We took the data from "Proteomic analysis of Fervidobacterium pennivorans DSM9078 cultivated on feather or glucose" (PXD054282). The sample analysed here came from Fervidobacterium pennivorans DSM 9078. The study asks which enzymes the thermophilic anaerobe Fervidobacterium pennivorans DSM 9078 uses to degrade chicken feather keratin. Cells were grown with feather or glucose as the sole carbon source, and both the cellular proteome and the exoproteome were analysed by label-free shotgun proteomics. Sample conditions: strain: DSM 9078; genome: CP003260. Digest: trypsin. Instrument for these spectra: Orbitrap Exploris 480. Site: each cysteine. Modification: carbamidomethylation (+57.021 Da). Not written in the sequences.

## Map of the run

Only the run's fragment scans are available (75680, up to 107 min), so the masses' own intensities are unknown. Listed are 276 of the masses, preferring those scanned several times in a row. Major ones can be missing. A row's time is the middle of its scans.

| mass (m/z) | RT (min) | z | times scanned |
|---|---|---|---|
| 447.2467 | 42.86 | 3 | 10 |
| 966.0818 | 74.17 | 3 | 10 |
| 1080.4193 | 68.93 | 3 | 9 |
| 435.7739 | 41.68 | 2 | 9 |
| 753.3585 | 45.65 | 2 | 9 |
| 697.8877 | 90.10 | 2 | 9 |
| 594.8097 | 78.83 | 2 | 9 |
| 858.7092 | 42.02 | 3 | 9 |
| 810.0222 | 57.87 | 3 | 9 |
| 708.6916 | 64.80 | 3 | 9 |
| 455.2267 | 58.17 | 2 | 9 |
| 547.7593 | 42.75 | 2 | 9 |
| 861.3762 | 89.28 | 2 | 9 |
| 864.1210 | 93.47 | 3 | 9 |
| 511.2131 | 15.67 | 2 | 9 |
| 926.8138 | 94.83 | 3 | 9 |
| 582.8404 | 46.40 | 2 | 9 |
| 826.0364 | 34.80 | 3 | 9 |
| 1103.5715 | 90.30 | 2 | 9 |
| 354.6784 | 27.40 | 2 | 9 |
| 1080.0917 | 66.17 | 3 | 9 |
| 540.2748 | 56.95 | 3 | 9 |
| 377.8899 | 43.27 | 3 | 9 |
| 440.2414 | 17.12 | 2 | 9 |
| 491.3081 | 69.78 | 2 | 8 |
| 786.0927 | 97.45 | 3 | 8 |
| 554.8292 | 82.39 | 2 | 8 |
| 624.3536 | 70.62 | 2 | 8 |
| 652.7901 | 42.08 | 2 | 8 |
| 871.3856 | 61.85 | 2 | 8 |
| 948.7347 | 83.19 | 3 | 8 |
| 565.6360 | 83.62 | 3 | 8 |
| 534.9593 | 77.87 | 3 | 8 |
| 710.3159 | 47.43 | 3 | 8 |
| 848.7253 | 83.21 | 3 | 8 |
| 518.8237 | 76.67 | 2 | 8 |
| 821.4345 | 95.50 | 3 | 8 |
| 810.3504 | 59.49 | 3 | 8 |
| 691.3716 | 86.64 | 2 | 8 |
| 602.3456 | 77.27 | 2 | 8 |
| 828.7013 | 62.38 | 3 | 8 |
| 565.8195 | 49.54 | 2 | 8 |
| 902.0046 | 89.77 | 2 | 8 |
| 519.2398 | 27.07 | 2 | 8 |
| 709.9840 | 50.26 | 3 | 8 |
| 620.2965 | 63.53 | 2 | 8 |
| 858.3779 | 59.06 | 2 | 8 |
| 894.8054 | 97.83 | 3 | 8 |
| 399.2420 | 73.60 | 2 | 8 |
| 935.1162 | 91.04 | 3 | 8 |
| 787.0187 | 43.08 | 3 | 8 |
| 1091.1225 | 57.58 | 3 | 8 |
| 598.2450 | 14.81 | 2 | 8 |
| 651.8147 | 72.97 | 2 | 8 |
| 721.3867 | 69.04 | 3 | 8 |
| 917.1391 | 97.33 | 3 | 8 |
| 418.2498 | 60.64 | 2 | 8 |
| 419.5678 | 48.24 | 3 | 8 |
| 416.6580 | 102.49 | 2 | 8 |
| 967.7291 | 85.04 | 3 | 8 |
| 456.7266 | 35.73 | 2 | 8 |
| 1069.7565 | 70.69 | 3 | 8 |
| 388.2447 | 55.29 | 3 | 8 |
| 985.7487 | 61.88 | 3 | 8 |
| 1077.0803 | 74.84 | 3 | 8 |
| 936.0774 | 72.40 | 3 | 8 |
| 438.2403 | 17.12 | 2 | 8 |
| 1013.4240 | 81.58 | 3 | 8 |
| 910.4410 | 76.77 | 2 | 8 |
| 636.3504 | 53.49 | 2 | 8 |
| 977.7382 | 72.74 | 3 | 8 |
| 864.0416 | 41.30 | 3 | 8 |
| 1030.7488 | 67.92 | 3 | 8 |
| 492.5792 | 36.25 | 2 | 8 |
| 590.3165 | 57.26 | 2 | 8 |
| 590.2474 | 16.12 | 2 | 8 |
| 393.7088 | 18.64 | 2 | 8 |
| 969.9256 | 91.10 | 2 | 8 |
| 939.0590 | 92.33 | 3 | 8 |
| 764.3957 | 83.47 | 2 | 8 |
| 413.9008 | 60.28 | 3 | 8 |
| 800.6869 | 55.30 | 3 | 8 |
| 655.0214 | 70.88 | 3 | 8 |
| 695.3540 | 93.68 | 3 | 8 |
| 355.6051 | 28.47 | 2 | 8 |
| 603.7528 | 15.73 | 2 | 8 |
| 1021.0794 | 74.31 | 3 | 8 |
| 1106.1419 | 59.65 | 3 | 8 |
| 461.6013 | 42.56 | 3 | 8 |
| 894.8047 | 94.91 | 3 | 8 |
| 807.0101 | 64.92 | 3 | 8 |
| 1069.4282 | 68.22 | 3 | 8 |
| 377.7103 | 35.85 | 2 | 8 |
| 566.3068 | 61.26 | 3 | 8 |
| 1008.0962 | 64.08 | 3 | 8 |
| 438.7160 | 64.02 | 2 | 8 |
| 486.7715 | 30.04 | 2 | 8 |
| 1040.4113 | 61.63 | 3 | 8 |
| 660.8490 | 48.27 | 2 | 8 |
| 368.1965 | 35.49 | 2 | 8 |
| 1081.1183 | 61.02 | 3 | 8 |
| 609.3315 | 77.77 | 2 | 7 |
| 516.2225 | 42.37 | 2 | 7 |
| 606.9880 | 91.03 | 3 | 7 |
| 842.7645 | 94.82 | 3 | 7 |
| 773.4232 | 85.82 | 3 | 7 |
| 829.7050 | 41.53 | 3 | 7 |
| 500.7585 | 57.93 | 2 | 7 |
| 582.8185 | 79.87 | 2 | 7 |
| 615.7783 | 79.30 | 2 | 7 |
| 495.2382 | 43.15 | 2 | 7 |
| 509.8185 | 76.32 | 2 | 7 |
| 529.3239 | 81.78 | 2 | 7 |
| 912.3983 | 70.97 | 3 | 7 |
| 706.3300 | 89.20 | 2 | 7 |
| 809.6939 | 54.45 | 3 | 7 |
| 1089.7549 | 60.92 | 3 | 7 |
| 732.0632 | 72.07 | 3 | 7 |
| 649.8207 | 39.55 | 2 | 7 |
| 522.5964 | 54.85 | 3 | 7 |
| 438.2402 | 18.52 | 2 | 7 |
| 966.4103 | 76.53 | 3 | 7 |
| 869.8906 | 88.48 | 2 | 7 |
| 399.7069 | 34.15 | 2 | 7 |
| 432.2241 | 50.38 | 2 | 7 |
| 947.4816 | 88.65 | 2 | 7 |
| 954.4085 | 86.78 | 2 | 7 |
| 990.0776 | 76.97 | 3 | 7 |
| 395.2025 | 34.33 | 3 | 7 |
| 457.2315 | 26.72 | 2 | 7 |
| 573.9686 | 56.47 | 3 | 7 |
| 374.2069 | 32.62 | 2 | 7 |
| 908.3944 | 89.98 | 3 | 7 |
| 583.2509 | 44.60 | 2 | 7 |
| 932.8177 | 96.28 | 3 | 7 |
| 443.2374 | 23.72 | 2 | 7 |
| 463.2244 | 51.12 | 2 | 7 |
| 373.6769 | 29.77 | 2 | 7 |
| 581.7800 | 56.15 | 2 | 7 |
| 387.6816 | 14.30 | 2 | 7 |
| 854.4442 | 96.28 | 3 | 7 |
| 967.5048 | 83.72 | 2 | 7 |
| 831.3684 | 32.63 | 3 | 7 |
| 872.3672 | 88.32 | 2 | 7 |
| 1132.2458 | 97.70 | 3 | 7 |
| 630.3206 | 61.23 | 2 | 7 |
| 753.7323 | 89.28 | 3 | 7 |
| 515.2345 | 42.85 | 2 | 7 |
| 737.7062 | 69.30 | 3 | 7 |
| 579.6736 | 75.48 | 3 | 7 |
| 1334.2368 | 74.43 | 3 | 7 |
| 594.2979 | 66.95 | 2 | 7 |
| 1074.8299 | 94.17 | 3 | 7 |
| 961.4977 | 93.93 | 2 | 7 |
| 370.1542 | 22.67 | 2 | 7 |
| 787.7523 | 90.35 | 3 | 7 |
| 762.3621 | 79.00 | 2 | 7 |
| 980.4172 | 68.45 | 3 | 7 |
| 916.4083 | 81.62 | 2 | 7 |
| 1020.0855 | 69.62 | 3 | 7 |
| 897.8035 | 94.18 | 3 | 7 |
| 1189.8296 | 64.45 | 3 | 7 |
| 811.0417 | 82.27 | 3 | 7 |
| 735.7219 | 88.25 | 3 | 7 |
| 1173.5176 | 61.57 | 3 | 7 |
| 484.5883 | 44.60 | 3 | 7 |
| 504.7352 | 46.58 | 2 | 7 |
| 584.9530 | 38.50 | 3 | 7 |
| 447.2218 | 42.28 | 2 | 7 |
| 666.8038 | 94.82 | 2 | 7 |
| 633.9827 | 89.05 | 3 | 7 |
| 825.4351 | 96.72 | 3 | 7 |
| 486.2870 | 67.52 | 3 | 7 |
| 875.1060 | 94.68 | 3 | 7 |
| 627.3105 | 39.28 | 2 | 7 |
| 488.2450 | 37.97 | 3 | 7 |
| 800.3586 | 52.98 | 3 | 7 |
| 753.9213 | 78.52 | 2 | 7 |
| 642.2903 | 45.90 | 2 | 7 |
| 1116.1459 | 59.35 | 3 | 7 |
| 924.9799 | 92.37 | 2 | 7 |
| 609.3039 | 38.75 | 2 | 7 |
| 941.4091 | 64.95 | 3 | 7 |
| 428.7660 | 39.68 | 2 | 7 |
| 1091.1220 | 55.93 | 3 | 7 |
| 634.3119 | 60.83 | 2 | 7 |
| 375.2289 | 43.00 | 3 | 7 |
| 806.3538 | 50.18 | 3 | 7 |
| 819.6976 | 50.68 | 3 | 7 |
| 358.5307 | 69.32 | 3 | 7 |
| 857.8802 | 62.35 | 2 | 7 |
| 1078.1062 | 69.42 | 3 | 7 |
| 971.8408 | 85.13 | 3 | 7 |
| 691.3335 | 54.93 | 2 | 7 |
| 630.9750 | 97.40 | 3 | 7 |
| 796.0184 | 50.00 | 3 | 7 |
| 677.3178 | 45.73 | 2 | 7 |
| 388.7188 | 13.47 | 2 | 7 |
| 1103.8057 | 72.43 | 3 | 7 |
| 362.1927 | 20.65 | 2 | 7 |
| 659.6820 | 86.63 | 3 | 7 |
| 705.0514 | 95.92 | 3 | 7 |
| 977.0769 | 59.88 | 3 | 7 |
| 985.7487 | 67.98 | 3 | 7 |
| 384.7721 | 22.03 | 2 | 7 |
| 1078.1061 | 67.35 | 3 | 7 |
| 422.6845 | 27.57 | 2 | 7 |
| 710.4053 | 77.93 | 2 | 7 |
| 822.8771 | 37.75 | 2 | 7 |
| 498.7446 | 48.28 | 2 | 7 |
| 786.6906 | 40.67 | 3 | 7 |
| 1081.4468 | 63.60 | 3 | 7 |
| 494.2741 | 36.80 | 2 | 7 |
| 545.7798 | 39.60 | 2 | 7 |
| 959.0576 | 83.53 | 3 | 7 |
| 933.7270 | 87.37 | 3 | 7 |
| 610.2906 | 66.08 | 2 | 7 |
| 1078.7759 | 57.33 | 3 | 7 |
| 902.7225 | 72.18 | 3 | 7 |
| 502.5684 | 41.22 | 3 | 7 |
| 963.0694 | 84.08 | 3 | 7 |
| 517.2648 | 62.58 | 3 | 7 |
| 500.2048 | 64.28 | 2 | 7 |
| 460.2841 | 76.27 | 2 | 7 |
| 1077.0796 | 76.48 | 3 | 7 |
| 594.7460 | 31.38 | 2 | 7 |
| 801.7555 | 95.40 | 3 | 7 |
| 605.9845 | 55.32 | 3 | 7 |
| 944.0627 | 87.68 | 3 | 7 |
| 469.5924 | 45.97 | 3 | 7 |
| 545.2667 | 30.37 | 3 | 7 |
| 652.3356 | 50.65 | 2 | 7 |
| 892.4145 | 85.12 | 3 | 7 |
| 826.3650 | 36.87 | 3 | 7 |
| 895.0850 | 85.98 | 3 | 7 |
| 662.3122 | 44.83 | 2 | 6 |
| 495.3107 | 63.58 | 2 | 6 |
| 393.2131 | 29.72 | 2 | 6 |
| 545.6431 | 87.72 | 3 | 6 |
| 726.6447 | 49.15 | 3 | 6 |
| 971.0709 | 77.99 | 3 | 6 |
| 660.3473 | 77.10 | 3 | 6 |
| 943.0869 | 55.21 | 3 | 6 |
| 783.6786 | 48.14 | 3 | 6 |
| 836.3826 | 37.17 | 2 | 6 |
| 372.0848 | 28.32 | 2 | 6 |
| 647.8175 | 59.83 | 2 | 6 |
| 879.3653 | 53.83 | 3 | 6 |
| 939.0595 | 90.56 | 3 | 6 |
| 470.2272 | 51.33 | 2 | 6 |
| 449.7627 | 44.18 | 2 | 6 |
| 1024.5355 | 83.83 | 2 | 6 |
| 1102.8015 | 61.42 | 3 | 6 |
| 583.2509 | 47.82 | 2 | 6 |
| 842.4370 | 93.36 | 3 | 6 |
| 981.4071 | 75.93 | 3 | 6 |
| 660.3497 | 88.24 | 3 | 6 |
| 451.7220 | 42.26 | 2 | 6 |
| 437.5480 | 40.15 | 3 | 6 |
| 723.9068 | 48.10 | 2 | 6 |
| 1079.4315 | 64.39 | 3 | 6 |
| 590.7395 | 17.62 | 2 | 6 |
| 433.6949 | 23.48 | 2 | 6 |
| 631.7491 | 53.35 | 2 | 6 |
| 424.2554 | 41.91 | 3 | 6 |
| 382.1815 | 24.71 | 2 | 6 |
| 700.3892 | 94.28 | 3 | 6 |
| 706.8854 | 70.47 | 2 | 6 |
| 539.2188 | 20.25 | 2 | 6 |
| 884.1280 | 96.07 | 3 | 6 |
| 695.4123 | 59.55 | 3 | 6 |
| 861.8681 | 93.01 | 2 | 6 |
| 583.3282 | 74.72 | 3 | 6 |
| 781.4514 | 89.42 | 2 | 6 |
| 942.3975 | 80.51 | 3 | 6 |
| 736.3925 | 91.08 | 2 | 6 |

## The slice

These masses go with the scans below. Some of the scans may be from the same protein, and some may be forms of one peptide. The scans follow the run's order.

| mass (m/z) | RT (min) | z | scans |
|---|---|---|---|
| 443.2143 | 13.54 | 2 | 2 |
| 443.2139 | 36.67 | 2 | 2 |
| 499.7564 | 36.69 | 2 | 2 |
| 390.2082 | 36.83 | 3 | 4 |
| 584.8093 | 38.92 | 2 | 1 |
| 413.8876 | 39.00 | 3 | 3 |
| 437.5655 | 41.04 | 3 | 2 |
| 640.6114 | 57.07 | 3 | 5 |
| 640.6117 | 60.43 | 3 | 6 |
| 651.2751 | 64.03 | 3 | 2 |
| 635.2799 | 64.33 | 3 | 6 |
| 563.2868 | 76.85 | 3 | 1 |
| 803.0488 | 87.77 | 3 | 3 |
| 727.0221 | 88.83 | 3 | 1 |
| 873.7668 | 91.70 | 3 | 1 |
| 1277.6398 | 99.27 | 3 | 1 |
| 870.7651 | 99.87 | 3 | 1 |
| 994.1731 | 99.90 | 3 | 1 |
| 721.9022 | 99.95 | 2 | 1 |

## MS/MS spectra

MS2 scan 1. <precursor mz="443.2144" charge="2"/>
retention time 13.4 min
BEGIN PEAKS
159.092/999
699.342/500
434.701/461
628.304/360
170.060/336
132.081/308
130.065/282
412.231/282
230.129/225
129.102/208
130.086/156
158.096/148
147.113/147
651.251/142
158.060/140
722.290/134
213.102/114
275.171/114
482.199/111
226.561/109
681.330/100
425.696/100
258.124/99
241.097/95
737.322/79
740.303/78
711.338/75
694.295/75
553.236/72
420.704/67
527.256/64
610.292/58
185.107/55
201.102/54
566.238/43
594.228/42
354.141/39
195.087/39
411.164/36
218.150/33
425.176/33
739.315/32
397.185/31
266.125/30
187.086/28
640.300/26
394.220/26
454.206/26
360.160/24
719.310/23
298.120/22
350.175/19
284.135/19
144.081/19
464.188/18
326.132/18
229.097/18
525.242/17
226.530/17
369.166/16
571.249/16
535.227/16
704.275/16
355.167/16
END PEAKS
Explained peaks:
y1+ 147.113
y2+ 218.150
y3+ 275.171
y4+ 412.231
y5+ 527.256
y6+ 628.304
y7+ 699.342
y7++ 350.175
b2+ 258.124
b7+ 739.315
y1-H2O+ 129.102
y1-NH3+ 130.086
y4-H2O+ 394.220
y6-H2O+ 610.292
y7-H2O+ 681.330
a2+ 230.129
precursor-NH3++ 434.701
internal HG 195.087
internal HGA 266.125
internal TDH 354.141
internal TDHG 411.164
internal ATDH 425.176
imm(W) 159.092
Best candidate: WATDHGAK 99%
Source protein: Fervidolysin (fls, Q93LQ6)

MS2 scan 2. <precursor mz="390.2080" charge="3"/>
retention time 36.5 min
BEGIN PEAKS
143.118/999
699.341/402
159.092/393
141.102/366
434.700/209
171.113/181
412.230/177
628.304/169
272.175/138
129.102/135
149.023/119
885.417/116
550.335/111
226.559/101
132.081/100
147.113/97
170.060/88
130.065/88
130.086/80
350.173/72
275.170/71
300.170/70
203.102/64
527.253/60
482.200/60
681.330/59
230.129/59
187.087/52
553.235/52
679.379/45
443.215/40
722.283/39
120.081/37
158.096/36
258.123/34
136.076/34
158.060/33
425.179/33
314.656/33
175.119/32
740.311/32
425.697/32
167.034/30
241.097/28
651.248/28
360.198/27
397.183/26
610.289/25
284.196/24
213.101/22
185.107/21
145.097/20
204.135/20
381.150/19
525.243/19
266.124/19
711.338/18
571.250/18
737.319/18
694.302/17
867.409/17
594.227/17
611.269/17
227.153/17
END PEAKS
Compared with scan 1, the neutral mass is about 283.19 Da heavier. The peaks in common include scan 1's y1+, y3+, y4+, y5+, y6+, y7+ and y7++.
Explained peaks:
y1+ 147.113
y3+ 275.170
y4+ 412.230
y5+ 527.253
y6+ 628.304
y6++ 314.656
y7+ 699.341
y7++ 350.173
y8+ 885.417
y8++ 443.215
b2+ 171.113
b3+ 284.196
y1-H2O+ 129.102
y1-NH3+ 130.086
y6-H2O+ 610.289
y6-NH3+ 611.269
y7-H2O+ 681.330
y8-H2O+ 867.409
y8-NH3++ 434.700
a2+ 143.118
internal WA-CO 230.129
internal WA 258.123
internal HGA 266.124
internal IW-CO 272.175
internal IW 300.170
internal DHGA 381.150
internal ATDH 425.179
imm(W) 159.092
Best candidate: GIIWATDHGAK 99%
Source protein: Fervidolysin (fls, Q93LQ6)

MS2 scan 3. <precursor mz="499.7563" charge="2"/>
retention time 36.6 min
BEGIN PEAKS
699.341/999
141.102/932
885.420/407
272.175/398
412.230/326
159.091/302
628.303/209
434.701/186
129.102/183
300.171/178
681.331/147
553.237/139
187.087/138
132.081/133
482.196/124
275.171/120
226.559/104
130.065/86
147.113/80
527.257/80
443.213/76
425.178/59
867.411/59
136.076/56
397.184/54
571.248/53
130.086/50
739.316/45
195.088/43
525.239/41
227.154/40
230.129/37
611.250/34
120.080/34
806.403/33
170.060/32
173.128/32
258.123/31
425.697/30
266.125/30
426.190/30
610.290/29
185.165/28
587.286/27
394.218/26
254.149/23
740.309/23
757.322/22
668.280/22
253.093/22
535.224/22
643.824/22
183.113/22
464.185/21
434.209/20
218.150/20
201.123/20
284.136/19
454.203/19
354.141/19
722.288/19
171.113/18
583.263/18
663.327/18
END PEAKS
Compared with scan 1, this peptide measures about 113.08 Da heavier. Recurring here: scan 1's y1+, y2+, y3+, y4+, y5+, y6+ and y7+.
Explained peaks:
y1+ 147.113
y2+ 218.150
y3+ 275.171
y4+ 412.230
y5+ 527.257
y6+ 628.303
y7+ 699.341
y8+ 885.420
y8++ 443.213
b2+ 300.171
b5+ 587.286
y1-H2O+ 129.102
y1-NH3+ 130.086
y2-NH3+ 201.123
y4-H2O+ 394.218
y6-H2O+ 610.290
y7-H2O+ 681.331
y8-H2O+ 867.411
y8-H2O++ 434.209
y8-NH3++ 434.701
a2+ 272.175
internal HG 195.088
internal WA-CO 230.129
internal DH 253.093
internal WA 258.123
internal HGA 266.125
internal TDH 354.141
internal ATDH 425.178
imm(W) 159.091
Best candidate: IWATDHGAK 99%
Source protein: Fervidolysin (fls, Q93LQ6)

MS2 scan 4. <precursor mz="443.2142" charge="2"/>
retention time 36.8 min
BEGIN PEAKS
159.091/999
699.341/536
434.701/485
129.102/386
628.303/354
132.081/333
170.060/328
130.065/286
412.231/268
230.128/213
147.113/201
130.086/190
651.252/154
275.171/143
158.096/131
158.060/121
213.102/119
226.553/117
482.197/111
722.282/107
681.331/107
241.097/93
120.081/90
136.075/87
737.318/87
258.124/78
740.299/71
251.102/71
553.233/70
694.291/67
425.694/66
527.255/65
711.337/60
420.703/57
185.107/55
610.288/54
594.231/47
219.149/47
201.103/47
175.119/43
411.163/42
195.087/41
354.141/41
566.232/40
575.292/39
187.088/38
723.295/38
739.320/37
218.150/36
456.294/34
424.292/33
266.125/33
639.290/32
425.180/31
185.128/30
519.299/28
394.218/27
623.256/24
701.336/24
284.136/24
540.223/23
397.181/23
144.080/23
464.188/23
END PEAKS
Same precursor as scan 1, but 23 min later. Recurring here: scan 1's b7+, y1+, y2+, y3+, y4+, y5+, y6+ and y7+.
Explained peaks:
y1+ 147.113
y2+ 218.150
y3+ 275.171
y4+ 412.231
y5+ 527.255
y6+ 628.303
y7+ 699.341
b2+ 258.124
b7+ 739.320
y1-H2O+ 129.102
y1-NH3+ 130.086
y4-H2O+ 394.218
y6-H2O+ 610.288
y7-H2O+ 681.331
a2+ 230.128
precursor-NH3++ 434.701
internal HG 195.087
internal HGA 266.125
internal TDH 354.141
internal TDHG 411.163
internal ATDH 425.180
imm(W) 159.091
Best candidate: WATDHGAK 99%
Source protein: Fervidolysin (fls, Q93LQ6)

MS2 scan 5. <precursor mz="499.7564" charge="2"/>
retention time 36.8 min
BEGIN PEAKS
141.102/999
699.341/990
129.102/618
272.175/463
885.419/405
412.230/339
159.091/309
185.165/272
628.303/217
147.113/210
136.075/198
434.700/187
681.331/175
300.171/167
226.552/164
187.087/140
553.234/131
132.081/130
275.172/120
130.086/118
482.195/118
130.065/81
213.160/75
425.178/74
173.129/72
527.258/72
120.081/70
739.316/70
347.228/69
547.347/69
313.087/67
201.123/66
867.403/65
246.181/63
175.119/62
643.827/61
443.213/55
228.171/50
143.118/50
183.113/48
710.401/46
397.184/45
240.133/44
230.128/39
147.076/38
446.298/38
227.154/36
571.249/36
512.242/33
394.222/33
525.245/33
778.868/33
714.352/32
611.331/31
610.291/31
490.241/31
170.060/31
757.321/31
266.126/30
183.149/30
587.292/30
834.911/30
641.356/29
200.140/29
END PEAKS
Same precursor as scan 3 and at about the same time. The peaks in common include scan 3's y1+, y3+, y4+, y5+, y6+, y7+, y8+ and y8++.
Explained peaks:
y1+ 147.113
y3+ 275.172
y4+ 412.230
y5+ 527.258
y6+ 628.303
y7+ 699.341
y8+ 885.419
y8++ 443.213
b2+ 300.171
y1-H2O+ 129.102
y1-NH3+ 130.086
y2-H2O+ 200.140
y2-NH3+ 201.123
y4-H2O+ 394.222
y6-H2O+ 610.291
y7-H2O+ 681.331
y8-H2O+ 867.403
y8-NH3++ 434.700
a2+ 272.175
internal HGA 266.126
internal ATDH 425.178
imm(W) 159.091
Best candidate: IWATDHGAK 99%
Source protein: Fervidolysin (fls, Q93LQ6)

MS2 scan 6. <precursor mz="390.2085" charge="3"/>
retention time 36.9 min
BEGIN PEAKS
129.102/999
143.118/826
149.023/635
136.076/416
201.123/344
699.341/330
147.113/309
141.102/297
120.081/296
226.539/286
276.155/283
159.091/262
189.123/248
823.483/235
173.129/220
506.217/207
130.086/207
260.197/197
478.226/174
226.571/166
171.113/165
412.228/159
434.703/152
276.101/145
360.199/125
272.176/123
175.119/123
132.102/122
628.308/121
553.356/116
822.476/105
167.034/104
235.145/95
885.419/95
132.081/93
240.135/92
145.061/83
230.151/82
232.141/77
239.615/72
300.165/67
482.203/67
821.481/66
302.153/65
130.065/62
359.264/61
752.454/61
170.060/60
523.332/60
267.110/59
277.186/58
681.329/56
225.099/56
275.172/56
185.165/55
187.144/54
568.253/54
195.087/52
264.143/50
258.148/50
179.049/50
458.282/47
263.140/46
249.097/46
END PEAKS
The same precursor as scan 2 and at about the same time. Shared peaks include that scan's b2+, y1+, y3+, y4+, y6+, y7+ and y8+.
Explained peaks:
y1+ 147.113
y3+ 275.172
y4+ 412.228
y6+ 628.308
y7+ 699.341
y8+ 885.419
b2+ 171.113
y1-H2O+ 129.102
y1-NH3+ 130.086
y2-NH3+ 201.123
y3-NH3+ 258.148
y7-H2O+ 681.329
y8-NH3++ 434.703
a2+ 143.118
imm(W) 159.091
Best candidate: GIIWATDHGAK 99%
Source protein: Fervidolysin (fls, Q93LQ6)

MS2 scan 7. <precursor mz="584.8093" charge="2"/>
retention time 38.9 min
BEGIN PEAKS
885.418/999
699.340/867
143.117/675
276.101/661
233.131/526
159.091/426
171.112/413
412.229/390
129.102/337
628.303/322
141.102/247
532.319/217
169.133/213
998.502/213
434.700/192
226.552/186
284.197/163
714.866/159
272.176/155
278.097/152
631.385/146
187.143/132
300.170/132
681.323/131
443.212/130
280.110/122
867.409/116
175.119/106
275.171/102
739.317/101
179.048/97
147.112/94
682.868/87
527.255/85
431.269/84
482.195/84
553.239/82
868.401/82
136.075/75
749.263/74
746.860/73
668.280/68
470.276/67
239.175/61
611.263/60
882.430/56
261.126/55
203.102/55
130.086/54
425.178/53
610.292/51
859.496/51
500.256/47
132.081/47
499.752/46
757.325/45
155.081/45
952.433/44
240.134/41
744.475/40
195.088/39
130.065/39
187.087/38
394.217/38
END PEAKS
The same neutral mass as scan 6, at another charge, but 2 min later. The peaks in common include scan 6's b2+, y1+, y3+, y4+, y6+, y7+ and y8+.
Explained peaks:
y1+ 147.112
y3+ 275.171
y4+ 412.229
y5+ 527.255
y6+ 628.303
y7+ 699.340
y8+ 885.418
y8++ 443.212
y9+ 998.502
y9++ 499.752
b2+ 171.112
b3+ 284.197
b4+ 470.276
y1-H2O+ 129.102
y1-NH3+ 130.086
y4-H2O+ 394.217
y6-H2O+ 610.292
y7-H2O+ 681.323
y8-H2O+ 867.409
y8-NH3++ 434.700
a2+ 143.117
internal HG 195.088
internal IW-CO 272.176
internal IW 300.170
internal ATDH 425.178
imm(W) 159.091
y9++ 13C 500.256
Best candidate: GIIWATDHGAK 99%
Source protein: Fervidolysin (fls, Q93LQ6)

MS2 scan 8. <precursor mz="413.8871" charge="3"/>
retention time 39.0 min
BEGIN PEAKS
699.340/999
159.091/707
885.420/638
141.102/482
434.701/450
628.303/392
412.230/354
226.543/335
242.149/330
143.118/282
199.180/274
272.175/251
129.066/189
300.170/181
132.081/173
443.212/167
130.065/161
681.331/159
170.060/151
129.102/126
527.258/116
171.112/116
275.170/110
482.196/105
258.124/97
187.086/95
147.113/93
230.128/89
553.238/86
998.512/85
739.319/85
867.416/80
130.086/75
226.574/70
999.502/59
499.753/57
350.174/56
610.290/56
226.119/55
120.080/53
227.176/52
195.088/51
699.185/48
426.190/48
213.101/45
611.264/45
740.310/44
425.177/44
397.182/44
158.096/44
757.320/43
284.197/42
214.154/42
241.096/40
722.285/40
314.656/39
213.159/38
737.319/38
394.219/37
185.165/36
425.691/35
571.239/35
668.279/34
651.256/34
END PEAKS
Compared with scan 7, the neutral mass is about 71.04 Da heavier. Shared peaks include scan 7's y4+, y5+, y6+, y7+, y8+, y8++, y9+ and y9++. Moved by the same mass: scan 7's b2+ to 242.149 (b3+ here).
Explained peaks:
y1+ 147.113
y3+ 275.170
y4+ 412.230
y5+ 527.258
y6+ 628.303
y6++ 314.656
y7+ 699.340
y7++ 350.174
y8+ 885.420
y8++ 443.212
y9+ 998.512
y9++ 499.753
b2+ 129.066
b3+ 242.149
y1-H2O+ 129.102
y1-NH3+ 130.086
y4-H2O+ 394.219
y6-H2O+ 610.290
y7-H2O+ 681.331
y8-H2O+ 867.416
y8-NH3++ 434.701
a3+ 214.154
internal GI-CO 143.118
internal GI 171.112
internal HG 195.088
internal II-CO 199.180
internal II 227.176
internal WA-CO 230.128
internal WA 258.124
internal IW-CO 272.175
internal GII 284.197
internal IW 300.170
internal ATDH 425.177
imm(W) 159.091
Best candidate: AGIIWATDHGAK 99%
Source protein: Fervidolysin (fls, Q93LQ6)

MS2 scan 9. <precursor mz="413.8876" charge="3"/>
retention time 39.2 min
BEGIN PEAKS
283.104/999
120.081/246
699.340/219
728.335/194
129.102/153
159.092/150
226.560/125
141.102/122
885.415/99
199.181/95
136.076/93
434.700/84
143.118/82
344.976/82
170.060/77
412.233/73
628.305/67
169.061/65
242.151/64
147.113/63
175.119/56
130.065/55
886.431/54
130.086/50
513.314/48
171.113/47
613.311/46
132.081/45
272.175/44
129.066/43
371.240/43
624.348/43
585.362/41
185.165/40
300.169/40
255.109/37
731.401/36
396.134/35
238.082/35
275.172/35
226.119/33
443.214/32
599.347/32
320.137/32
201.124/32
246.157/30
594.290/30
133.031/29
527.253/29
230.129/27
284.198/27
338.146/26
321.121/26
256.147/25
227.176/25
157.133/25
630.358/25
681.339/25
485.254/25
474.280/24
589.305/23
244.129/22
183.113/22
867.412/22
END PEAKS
The same precursor as scan 8 and at about the same time. Recurring here: that scan's y1+, y3+, y4+, y5+, y6+, y7+, y8+ and y8++.
Explained peaks:
y1+ 147.113
y3+ 275.172
y4+ 412.233
y5+ 527.253
y6+ 628.305
y7+ 699.340
y8+ 885.415
y8++ 443.214
b2+ 129.066
b3+ 242.151
y1-H2O+ 129.102
y1-NH3+ 130.086
y2-NH3+ 201.124
y7-H2O+ 681.339
y8-H2O+ 867.412
y8-NH3++ 434.700
internal GII 284.198
imm(W) 159.092
Best candidate: AGIIWATDHGAK 99%
Source protein: Fervidolysin (fls, Q93LQ6)

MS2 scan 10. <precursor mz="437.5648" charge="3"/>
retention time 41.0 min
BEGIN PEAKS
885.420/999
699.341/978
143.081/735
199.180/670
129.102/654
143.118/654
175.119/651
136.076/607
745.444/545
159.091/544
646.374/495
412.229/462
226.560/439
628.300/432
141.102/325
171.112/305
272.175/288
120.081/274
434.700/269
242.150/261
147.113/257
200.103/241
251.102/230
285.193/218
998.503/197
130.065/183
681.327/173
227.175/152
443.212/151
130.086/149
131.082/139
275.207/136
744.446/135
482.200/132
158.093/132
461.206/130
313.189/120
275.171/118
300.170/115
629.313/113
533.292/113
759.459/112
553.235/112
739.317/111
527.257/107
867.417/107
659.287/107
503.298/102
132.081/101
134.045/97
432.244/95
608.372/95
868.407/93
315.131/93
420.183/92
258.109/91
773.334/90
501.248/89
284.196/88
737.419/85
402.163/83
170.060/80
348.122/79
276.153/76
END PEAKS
Relative to scan 9, the neutral mass is about 71.03 Da heavier. Shared peaks include that scan's y1+, y3+, y4+, y5+, y6+, y7+, y8+ and y8++. Shifted by that mass: that scan's b2+ to 200.103 (b3+ here), b3+ to 313.189 (b4+ here).
Explained peaks:
y1+ 147.113
y3+ 275.171
y4+ 412.229
y5+ 527.257
y6+ 628.300
y7+ 699.341
y8+ 885.420
y8++ 443.212
y9+ 998.503
b2+ 143.081
b3+ 200.103
b4+ 313.189
y1-H2O+ 129.102
y1-NH3+ 130.086
y7-H2O+ 681.327
y8-H2O+ 867.417
y8-NH3++ 434.700
a4+ 285.193
internal AGI 242.150
internal GII 284.196
imm(W) 159.091
Best candidate: AAGIIWATDHGAK 99%
Source protein: Fervidolysin (fls, Q93LQ6)

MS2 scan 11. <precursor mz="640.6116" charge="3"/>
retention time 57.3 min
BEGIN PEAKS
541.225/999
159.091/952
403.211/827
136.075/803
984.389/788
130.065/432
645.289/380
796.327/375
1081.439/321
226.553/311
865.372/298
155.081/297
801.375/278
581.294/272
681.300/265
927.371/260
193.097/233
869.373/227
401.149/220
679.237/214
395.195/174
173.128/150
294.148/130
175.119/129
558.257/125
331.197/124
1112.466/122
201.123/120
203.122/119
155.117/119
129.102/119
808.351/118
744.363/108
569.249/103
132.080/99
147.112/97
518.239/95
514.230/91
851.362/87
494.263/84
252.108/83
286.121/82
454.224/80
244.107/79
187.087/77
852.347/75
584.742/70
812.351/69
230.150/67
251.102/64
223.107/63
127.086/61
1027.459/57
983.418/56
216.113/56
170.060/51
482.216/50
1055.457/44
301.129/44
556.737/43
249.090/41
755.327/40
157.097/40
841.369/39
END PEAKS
Explained peaks:
y1+ 147.112
y2+ 294.148
y3+ 395.195
y4+ 558.257
y5+ 645.289
y6+ 808.351
y7+ 865.372
b4+ 482.216
b5+ 569.249
b6+ 755.327
b7+ 812.351
b8+ 869.373
b9+ 1055.457
b10+ 1112.466
b10++ 556.737
y1-H2O+ 129.102
y2-CH4SO+ 230.150
y3-CH4SO+ 331.197
y5-CH4SO+ 581.294
y7-CH4SO+ 801.375
b8-H2O+ 851.362
b8-NH3+ 852.347
a2+ 203.122
a4+ 454.224
a8+ 841.369
a9+ 1027.459
internal WG-CO 216.113
internal YS-CO 223.107
internal WG 244.107
internal TM[Oxidation] 249.090
internal YS 251.102
internal NH 252.108
internal WGG 301.129
imm(Y) 136.075
imm(W) 159.091
Best candidate: VMNHSWGGWGYSYTM[Oxidation]K 99%
Source protein: Fervidolysin (fls, Q93LQ6)

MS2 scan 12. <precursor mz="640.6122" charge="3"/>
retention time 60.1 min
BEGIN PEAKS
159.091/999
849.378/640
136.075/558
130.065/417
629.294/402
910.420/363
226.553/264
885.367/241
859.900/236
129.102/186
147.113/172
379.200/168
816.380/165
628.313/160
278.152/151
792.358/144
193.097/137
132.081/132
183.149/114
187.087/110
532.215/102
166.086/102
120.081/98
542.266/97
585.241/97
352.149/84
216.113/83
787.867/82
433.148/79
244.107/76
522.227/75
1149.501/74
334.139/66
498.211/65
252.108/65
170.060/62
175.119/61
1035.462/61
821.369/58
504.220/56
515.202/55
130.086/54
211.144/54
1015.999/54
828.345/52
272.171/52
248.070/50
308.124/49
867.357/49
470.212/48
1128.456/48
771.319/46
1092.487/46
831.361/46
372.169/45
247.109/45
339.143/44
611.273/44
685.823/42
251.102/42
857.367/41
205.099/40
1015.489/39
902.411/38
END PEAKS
Explained peaks:
y1+ 147.113
y2+ 278.152
y3+ 379.200
y4+ 542.266
y5+ 629.294
y6+ 792.358
y7+ 849.378
y8+ 1035.462
y9+ 1092.487
y10+ 1149.501
b2+ 247.109
b4+ 498.211
b5+ 585.241
b6+ 771.319
b7+ 828.345
b8+ 885.367
b10+ 1128.456
y1-H2O+ 129.102
y1-NH3+ 130.086
y7-H2O+ 831.361
b8-CH4SO+ 821.369
b8-H2O+ 867.357
a8+ 857.367
internal WG-CO 216.113
internal WG 244.107
internal YS 251.102
internal NH 252.108
internal GYS 308.124
internal SYT-H2O 334.139
internal NHS 339.143
internal SYT 352.149
imm(Y) 136.075
imm(W) 159.091
Best candidate: VM[Oxidation]NHSWGGWGYSYTMK 99%
Source protein: Fervidolysin (fls, Q93LQ6)

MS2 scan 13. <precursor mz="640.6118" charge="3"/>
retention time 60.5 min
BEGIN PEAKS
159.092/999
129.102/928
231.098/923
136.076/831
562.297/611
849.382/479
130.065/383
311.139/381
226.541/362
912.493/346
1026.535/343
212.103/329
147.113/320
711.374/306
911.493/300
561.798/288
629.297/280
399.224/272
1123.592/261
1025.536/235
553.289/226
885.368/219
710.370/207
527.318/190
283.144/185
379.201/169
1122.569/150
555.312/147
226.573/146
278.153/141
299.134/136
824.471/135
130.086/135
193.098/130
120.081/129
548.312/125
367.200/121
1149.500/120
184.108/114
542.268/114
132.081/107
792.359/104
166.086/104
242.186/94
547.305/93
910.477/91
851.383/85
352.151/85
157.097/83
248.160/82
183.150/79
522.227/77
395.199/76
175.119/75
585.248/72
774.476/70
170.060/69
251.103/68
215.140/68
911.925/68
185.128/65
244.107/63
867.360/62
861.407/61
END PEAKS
Same precursor as scan 12 and at about the same time. Shared peaks include that scan's y1+, y2+, y3+, y4+, y5+, y6+, y7+ and y10+.
Explained peaks:
y1+ 147.113
y2+ 278.153
y3+ 379.201
y4+ 542.268
y5+ 629.297
y6+ 792.359
y7+ 849.382
y10+ 1149.500
b5+ 585.248
b8+ 885.368
y1-H2O+ 129.102
y1-NH3+ 130.086
b8-H2O+ 867.360
internal SYT 352.151
imm(Y) 136.076
imm(W) 159.092
Best candidate: VM[Oxidation]NHSWGGWGYSYTMK 99%
Source protein: Fervidolysin (fls, Q93LQ6)

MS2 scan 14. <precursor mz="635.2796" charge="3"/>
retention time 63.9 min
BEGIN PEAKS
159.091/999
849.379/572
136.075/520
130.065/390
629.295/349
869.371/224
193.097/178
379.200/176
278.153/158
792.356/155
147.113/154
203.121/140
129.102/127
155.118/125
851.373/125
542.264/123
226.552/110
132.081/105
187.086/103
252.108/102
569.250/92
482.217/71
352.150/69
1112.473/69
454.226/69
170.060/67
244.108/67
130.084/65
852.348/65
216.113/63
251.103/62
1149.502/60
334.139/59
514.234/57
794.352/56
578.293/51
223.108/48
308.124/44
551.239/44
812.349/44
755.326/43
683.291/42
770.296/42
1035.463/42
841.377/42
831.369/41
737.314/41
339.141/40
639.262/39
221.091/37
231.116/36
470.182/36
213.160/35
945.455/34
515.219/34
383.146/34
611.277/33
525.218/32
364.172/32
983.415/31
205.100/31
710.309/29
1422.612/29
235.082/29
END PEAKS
Against scan 11, the neutral mass is about 16.00 Da lighter. Recurring here: scan 11's b4+, b5+, b6+, b7+, b8+, b10+ and y1+. Shifted by that mass: scan 11's y2+ to 278.153, y3+ to 379.200, y4+ to 542.264, y5+ to 629.295, y6+ to 792.356.
Explained peaks:
y1+ 147.113
y2+ 278.153
y3+ 379.200
y4+ 542.264
y5+ 629.295
y6+ 792.356
y7+ 849.379
y8+ 1035.463
y10+ 1149.502
y12+ 1422.612
b2+ 231.116
b4+ 482.217
b5+ 569.250
b6+ 755.326
b7+ 812.349
b8+ 869.371
b10+ 1112.473
y1-H2O+ 129.102
y1-NH3+ 130.084
y7-H2O+ 831.369
b5-H2O+ 551.239
b6-H2O+ 737.314
b8-NH3+ 852.348
a2+ 203.121
a8+ 841.377
internal GY-CO 193.097
internal WG-CO 216.113
internal GY 221.091
internal YS-CO 223.108
internal WG 244.108
internal YS 251.103
internal NH 252.108
internal GYS 308.124
internal SYT-H2O 334.139
internal NHS 339.141
internal SYT 352.150
internal MNH 383.146
internal MNHS 470.182
internal NHSW 525.218
imm(Y) 136.075
imm(W) 159.091
Best candidate: VMNHSWGGWGYSYTMK 99%
Source protein: Fervidolysin (fls, Q93LQ6)

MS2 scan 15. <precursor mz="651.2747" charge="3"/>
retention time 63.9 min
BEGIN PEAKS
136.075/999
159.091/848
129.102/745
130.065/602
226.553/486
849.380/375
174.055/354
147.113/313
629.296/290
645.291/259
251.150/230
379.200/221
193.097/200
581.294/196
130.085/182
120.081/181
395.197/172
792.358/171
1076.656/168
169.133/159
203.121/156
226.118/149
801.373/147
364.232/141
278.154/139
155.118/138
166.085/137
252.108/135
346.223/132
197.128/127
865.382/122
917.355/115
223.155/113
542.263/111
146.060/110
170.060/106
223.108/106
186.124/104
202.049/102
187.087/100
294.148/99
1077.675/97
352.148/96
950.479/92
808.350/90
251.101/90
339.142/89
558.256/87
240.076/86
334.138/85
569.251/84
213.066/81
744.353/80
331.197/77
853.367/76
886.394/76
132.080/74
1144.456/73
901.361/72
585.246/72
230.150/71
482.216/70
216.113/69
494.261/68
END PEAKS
Compared with scan 12, the neutral mass is about 31.99 Da heavier. The peaks in common include that scan's y1+, y2+, y3+, y4+, y5+, y6+ and y7+.
Explained peaks:
y1+ 147.113
y2+ 278.154
y3+ 379.200
y4+ 542.263
y5+ 629.296
y6+ 792.358
y7+ 849.380
b4+ 482.216
b5+ 569.251
b8+ 901.361
y1-H2O+ 129.102
y1-NH3+ 130.085
a2+ 203.121
internal SYT-H2O 334.138
internal NHS 339.142
internal SYT 352.148
imm(Y) 136.075
imm(W) 159.091
Best candidate: VMNHSW[Dioxidation]GGW[Oxidation]GYSYTMK 60% or VM[Oxidation]NHSW[Dioxidation]GGWGYSYTMK 15% or VMNHSW[Dioxidation]GGWGYSYTM[Oxidation]K 10%
Localization is not certain.
Source protein: Fervidolysin (fls, Q93LQ6)

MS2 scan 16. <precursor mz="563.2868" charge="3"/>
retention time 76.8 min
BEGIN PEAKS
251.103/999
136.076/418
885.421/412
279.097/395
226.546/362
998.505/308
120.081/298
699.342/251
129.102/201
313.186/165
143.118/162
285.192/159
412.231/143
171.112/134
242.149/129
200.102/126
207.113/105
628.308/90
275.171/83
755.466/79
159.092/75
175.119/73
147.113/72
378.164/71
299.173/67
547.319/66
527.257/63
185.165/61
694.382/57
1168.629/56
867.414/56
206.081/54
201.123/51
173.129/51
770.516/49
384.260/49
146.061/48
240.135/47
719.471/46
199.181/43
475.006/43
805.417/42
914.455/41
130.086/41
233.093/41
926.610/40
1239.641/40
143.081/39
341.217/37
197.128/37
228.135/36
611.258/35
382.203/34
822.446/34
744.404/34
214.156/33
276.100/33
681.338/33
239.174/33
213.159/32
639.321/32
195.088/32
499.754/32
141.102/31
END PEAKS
Relative to scan 10, this peptide measures about 377.17 Da heavier. Recurring here: that scan's y1+, y3+, y4+, y5+, y6+, y7+, y8+ and y9+.
Explained peaks:
y1+ 147.113
y3+ 275.171
y4+ 412.231
y5+ 527.257
y6+ 628.308
y7+ 699.342
y8+ 885.421
y9+ 998.505
y9++ 499.754
y12+ 1239.641
b2+ 279.097
b3+ 378.164
y1-H2O+ 129.102
y1-NH3+ 130.086
y2-NH3+ 201.123
y7-H2O+ 681.338
y8-H2O+ 867.414
a2+ 251.103
internal AA 143.081
internal VA-CO 143.118
internal VA 171.112
internal HG 195.088
internal AAG 200.102
internal VAA 242.149
internal VAAG 299.173
internal AAGI 313.186
imm(Y) 136.076
imm(W) 159.092
Best candidate: DYVAAGIIWATDHGAK 99%
Source protein: Fervidolysin (fls, Q93LQ6)

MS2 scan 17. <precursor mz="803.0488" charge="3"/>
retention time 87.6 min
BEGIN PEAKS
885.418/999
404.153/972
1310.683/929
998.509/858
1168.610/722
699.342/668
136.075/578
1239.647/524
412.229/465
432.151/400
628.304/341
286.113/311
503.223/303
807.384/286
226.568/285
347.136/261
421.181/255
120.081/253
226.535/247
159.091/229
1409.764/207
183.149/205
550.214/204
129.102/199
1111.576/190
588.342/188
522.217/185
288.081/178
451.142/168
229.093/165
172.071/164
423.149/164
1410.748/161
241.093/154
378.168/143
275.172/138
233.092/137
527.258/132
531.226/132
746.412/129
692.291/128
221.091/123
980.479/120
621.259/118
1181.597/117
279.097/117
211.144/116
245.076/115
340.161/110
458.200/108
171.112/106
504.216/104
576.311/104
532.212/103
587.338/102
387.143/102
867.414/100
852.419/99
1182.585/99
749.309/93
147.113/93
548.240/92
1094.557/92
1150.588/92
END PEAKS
Compared with scan 16, this peptide measures about 719.29 Da heavier. The peaks in common include scan 16's y3+, y4+, y5+, y6+, y7+, y8+, y9+ and y12+.
Explained peaks:
y1+ 147.113
y3+ 275.172
y4+ 412.229
y5+ 527.258
y6+ 628.304
y7+ 699.342
y8+ 885.418
y9+ 998.509
y10+ 1111.576
y11+ 1168.610
y12+ 1239.647
y13+ 1310.683
y14+ 1409.764
b3+ 229.093
b4+ 286.113
b6+ 548.240
y1-H2O+ 129.102
y8-H2O+ 867.414
y10-NH3+ 1094.557
y11-H2O+ 1150.588
b5-NH3+ 432.151
b6-NH3+ 531.226
internal VA 171.112
internal GN 172.071
internal GY 221.091
internal DY 279.097
internal GDD 288.081
internal DYV 378.168
imm(Y) 136.075
imm(W) 159.091
Best candidate: GGNGYVGDDYVAAGIIWATDHGAK 99%
Source protein: Fervidolysin (fls, Q93LQ6)

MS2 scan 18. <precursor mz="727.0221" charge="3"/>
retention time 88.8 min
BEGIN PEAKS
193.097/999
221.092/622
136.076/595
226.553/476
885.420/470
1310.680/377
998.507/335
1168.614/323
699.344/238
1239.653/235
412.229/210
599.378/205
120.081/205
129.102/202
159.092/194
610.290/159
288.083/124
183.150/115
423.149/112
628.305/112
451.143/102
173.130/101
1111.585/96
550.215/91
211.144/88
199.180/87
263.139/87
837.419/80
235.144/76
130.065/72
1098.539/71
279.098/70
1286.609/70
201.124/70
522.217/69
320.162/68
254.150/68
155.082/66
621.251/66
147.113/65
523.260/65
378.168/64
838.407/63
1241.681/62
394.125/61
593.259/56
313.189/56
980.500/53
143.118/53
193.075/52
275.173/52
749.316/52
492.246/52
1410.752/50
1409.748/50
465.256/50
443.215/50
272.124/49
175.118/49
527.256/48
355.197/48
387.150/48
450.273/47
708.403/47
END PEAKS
Compared with scan 17, the neutral mass is about 228.08 Da lighter. The peaks in common include that scan's y7+, y8+, y9+, y10+, y11+, y12+, y13+ and y14+. Moved by the same mass: scan 17's b6+ to 320.162 (b3+ here).
Explained peaks:
y1+ 147.113
y3+ 275.173
y4+ 412.229
y5+ 527.256
y6+ 628.305
y7+ 699.344
y8+ 885.420
y8++ 443.215
y9+ 998.507
y10+ 1111.585
y11+ 1168.614
y12+ 1239.653
y13+ 1310.680
y14+ 1409.748
b2+ 221.092
b3+ 320.162
y1-H2O+ 129.102
y2-NH3+ 201.124
y6-H2O+ 610.290
y9-H2O+ 980.500
a2+ 193.097
internal YV-CO 235.144
internal YV 263.139
internal VGD 272.124
internal DY 279.098
internal GDD 288.083
internal AAGI 313.189
internal DYV 378.168
internal VGDD 387.150
internal DDY 394.125
internal GDDY 451.143
imm(Y) 136.076
imm(W) 159.092
y14+ 13C 1410.752
Best candidate: GYVGDDYVAAGIIWATDHGAK 99%
Source protein: Fervidolysin (fls, Q93LQ6)

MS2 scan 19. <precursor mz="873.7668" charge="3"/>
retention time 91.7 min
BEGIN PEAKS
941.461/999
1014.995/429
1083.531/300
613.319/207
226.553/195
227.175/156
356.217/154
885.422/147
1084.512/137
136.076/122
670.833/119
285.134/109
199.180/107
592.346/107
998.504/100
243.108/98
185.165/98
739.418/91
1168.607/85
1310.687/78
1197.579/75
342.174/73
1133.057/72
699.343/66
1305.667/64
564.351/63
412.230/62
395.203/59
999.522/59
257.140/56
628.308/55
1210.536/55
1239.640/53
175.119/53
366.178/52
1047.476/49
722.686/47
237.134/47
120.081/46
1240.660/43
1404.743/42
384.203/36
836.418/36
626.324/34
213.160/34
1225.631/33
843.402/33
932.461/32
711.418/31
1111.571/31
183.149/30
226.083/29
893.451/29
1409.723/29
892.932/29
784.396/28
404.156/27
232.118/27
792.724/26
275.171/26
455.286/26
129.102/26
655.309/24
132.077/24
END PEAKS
Against scan 17, this peptide measures about 212.15 Da heavier. The peaks in common include that scan's y4+, y6+, y7+, y8+, y9+, y11+, y12+ and y13+.
Explained peaks:
y3+ 275.171
y4+ 412.230
y6+ 628.308
y7+ 699.343
y8+ 885.422
y9+ 998.504
y11+ 1168.607
y12+ 1239.640
y13+ 1310.687
b2+ 213.160
b11+ 1047.476
b12+ 1210.536
y1-H2O+ 129.102
y4-NH3+ 395.203
y17-H2O++ 892.932
a2+ 185.165
imm(Y) 136.076
Best candidate: LVGGNGYVGDDYVAAGIIWATDHGAK 99%
Source protein: Fervidolysin (fls, Q93LQ6)

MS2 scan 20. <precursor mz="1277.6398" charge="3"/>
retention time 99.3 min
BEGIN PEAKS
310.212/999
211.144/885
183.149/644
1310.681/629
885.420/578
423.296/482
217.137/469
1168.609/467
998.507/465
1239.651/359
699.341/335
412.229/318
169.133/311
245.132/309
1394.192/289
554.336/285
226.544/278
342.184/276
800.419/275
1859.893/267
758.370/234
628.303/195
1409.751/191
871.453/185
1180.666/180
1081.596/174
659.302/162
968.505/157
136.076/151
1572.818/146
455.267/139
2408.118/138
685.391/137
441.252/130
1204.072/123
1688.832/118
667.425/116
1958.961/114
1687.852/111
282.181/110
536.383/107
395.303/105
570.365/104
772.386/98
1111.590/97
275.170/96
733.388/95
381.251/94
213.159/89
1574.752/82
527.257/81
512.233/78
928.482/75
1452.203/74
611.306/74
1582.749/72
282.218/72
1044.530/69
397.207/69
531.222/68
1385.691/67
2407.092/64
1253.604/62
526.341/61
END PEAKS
Relative to scan 19, the neutral mass is about 1211.62 Da heavier. The peaks in common include scan 19's y4+, y6+, y7+, y8+, y9+, y11+, y12+ and y13+.
Explained peaks:
y3+ 275.170
y4+ 412.229
y5+ 527.257
y6+ 628.303
y7+ 699.341
y8+ 885.420
y9+ 998.507
y10+ 1111.590
y11+ 1168.609
y12+ 1239.651
y13+ 1310.681
y14+ 1409.751
y15+ 1572.818
y16+ 1687.852
y18+ 1859.893
y19+ 1958.961
y24++ 1204.072
y25++ 1253.604
y28++ 1394.192
y31++ 1582.749
y33++ 1688.832
b2+ 245.132
b3+ 342.184
b4+ 455.267
b5+ 554.336
b6+ 667.425
b9+ 1044.530
y28-NH3++ 1385.691
a2+ 217.137
a5+ 526.341
internal PI-CO 183.149
internal PI 211.144
internal IV 213.159
internal PAL 282.181
internal PIV 310.212
internal PALV 381.251
internal DPAL 397.207
internal PIVI 423.296
internal MPIV 441.252
internal PIVIF 570.365
internal PIVIFD 685.391
imm(Y) 136.076
Best candidate: IMPIVIFDDPALVGGNGYVGDDYVAAGIIWATDHGAK 99%
Source protein: Fervidolysin (fls, Q93LQ6)

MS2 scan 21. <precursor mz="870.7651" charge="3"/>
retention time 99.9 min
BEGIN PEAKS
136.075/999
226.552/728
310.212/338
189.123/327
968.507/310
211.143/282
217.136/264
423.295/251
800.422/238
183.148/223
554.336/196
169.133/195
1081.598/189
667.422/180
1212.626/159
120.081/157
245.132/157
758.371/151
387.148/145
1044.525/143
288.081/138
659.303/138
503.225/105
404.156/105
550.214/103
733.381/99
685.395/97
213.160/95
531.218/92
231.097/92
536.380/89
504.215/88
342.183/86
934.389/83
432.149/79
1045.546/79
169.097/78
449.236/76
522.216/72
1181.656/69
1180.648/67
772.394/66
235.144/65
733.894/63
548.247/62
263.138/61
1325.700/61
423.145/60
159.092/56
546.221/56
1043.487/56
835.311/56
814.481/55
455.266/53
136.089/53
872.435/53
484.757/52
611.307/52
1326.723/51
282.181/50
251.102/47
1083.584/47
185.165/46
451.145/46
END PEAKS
Compared with scan 20, the neutral mass is about 1220.62 Da lighter. The peaks in common include scan 20's b2+, b3+, b4+, b5+, b6+ and b9+. Moved by the same mass: that scan's y14+ to 189.123 (y2+ here).
Explained peaks:
y2+ 189.123
b2+ 245.132
b3+ 342.183
b4+ 455.266
b5+ 554.336
b6+ 667.422
b7+ 814.481
b9+ 1044.525
b11+ 1212.626
b12+ 1325.700
a2+ 217.136
internal PAL 282.181
internal GDD 288.081
internal PIV 310.212
internal VGDD 387.148
internal PIVI 423.295
internal GDDY 451.145
imm(F) 120.081
imm(Y) 136.075
Best candidate: IMPIVIFDDPALVGGNGYVGDDYVA 90%
Source protein: Fervidolysin (fls, Q93LQ6)

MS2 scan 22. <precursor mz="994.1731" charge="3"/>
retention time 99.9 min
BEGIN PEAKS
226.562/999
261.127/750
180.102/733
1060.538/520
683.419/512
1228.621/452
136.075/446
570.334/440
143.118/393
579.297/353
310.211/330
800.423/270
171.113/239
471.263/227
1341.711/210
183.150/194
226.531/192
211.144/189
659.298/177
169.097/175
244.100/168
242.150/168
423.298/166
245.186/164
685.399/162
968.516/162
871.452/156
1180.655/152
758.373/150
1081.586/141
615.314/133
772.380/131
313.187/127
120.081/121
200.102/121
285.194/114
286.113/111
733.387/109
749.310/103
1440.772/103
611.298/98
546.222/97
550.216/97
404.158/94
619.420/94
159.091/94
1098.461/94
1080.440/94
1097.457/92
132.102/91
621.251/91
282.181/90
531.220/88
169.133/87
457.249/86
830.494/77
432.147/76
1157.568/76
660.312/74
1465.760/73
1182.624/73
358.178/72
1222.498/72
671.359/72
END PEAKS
Explained peaks:
y1+ 132.102
y2+ 245.186
b2+ 261.127
b3+ 358.178
b4+ 471.263
b5+ 570.334
b6+ 683.419
b7+ 830.494
b9+ 1060.538
b11+ 1228.621
b12+ 1341.711
b13+ 1440.772
b6-CH4SO+ 619.420
internal AAG 200.102
internal VAA 242.150
internal PAL 282.181
internal GGNG 286.113
internal PIV 310.211
internal AAGI 313.187
internal PIVI 423.298
internal M[Oxidation]PIV 457.249
imm(F) 120.081
imm(Y) 136.075
Best candidate: IM[Oxidation]PIVIFDDPALVGGNGYVGDDYVAAGII 90%
Source protein: Fervidolysin (fls, Q93LQ6)

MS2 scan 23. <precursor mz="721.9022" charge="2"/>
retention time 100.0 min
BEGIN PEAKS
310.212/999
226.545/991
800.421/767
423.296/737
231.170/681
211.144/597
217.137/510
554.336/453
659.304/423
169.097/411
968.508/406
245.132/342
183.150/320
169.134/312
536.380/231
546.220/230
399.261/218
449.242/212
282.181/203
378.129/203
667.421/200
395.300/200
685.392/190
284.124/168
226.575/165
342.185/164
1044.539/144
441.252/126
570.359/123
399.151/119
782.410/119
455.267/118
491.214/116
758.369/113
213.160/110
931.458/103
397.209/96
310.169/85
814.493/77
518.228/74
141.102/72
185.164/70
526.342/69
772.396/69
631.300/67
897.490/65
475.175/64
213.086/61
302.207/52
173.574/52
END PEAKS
Explained peaks:
y2+ 231.170
y3+ 302.207
y4+ 399.261
b2+ 245.132
b3+ 342.185
b4+ 455.267
b5+ 554.336
b6+ 667.421
b7+ 814.493
b9+ 1044.539
y2-H2O+ 213.160
y7-H2O+ 758.369
a2+ 217.137
a5+ 526.342
internal PAI 282.181
internal DPA 284.124
internal PIV 310.212
internal FDD 378.129
internal DPAI 397.209
internal DDPA 399.151
internal PIVI 423.296
internal MPIV 441.252
internal IFDD 491.214
internal PIVIFD 685.392
Best candidate: IMPIVIFDDPAIV 50% or IMPIVIFDDPALV 50%
These differ only by I and L, which have the same mass.
Source protein: Fervidolysin (fls, Q93LQ6)

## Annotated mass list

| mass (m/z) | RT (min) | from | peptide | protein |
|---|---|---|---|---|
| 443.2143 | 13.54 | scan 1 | WATDHGAK | fls |
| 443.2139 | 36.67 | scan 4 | WATDHGAK | fls |
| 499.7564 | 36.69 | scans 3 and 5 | IWATDHGAK | fls |
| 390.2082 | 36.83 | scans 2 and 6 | GIIWATDHGAK | fls |
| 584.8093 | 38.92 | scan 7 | GIIWATDHGAK | fls |
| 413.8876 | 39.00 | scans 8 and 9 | AGIIWATDHGAK | fls |
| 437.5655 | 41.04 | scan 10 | AAGIIWATDHGAK | fls |
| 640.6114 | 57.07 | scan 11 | VMNHSWGGWGYSYTM[Oxidation]K | fls |
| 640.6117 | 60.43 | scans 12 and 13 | VM[Oxidation]NHSWGGWGYSYTMK | fls |
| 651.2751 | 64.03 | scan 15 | VMNHSW[Dioxidation]GGW[Oxidation]GYSYTMK (site uncertain) | fls |
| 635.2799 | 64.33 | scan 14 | VMNHSWGGWGYSYTMK | fls |
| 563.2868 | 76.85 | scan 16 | DYVAAGIIWATDHGAK | fls |
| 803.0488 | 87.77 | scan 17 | GGNGYVGDDYVAAGIIWATDHGAK | fls |
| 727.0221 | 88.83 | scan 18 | GYVGDDYVAAGIIWATDHGAK | fls |
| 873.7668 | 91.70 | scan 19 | LVGGNGYVGDDYVAAGIIWATDHGAK | fls |
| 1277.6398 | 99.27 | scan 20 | IMPIVIFDDPALVGGNGYVGDDYVAAGIIWATDHGAK | fls |
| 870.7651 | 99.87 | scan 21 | IMPIVIFDDPALVGGNGYVGDDYVA | fls |
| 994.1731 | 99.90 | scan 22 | IM[Oxidation]PIVIFDDPALVGGNGYVGDDYVAAGII | fls |
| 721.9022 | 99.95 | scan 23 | IMPIVIFDDPAIV (I or L uncertain) | fls |

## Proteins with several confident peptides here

- Scans 1, 2, 3, 4, 5, 6, 7, 8, 9, 10, 11, 12, 13, 14, 15, 16, 17, 18, 19, 20, 21, 22 and 23: 14 peptides of Fervidolysin (fls, Q93LQ6). These scans cover residues 254-306 of its 699 residues.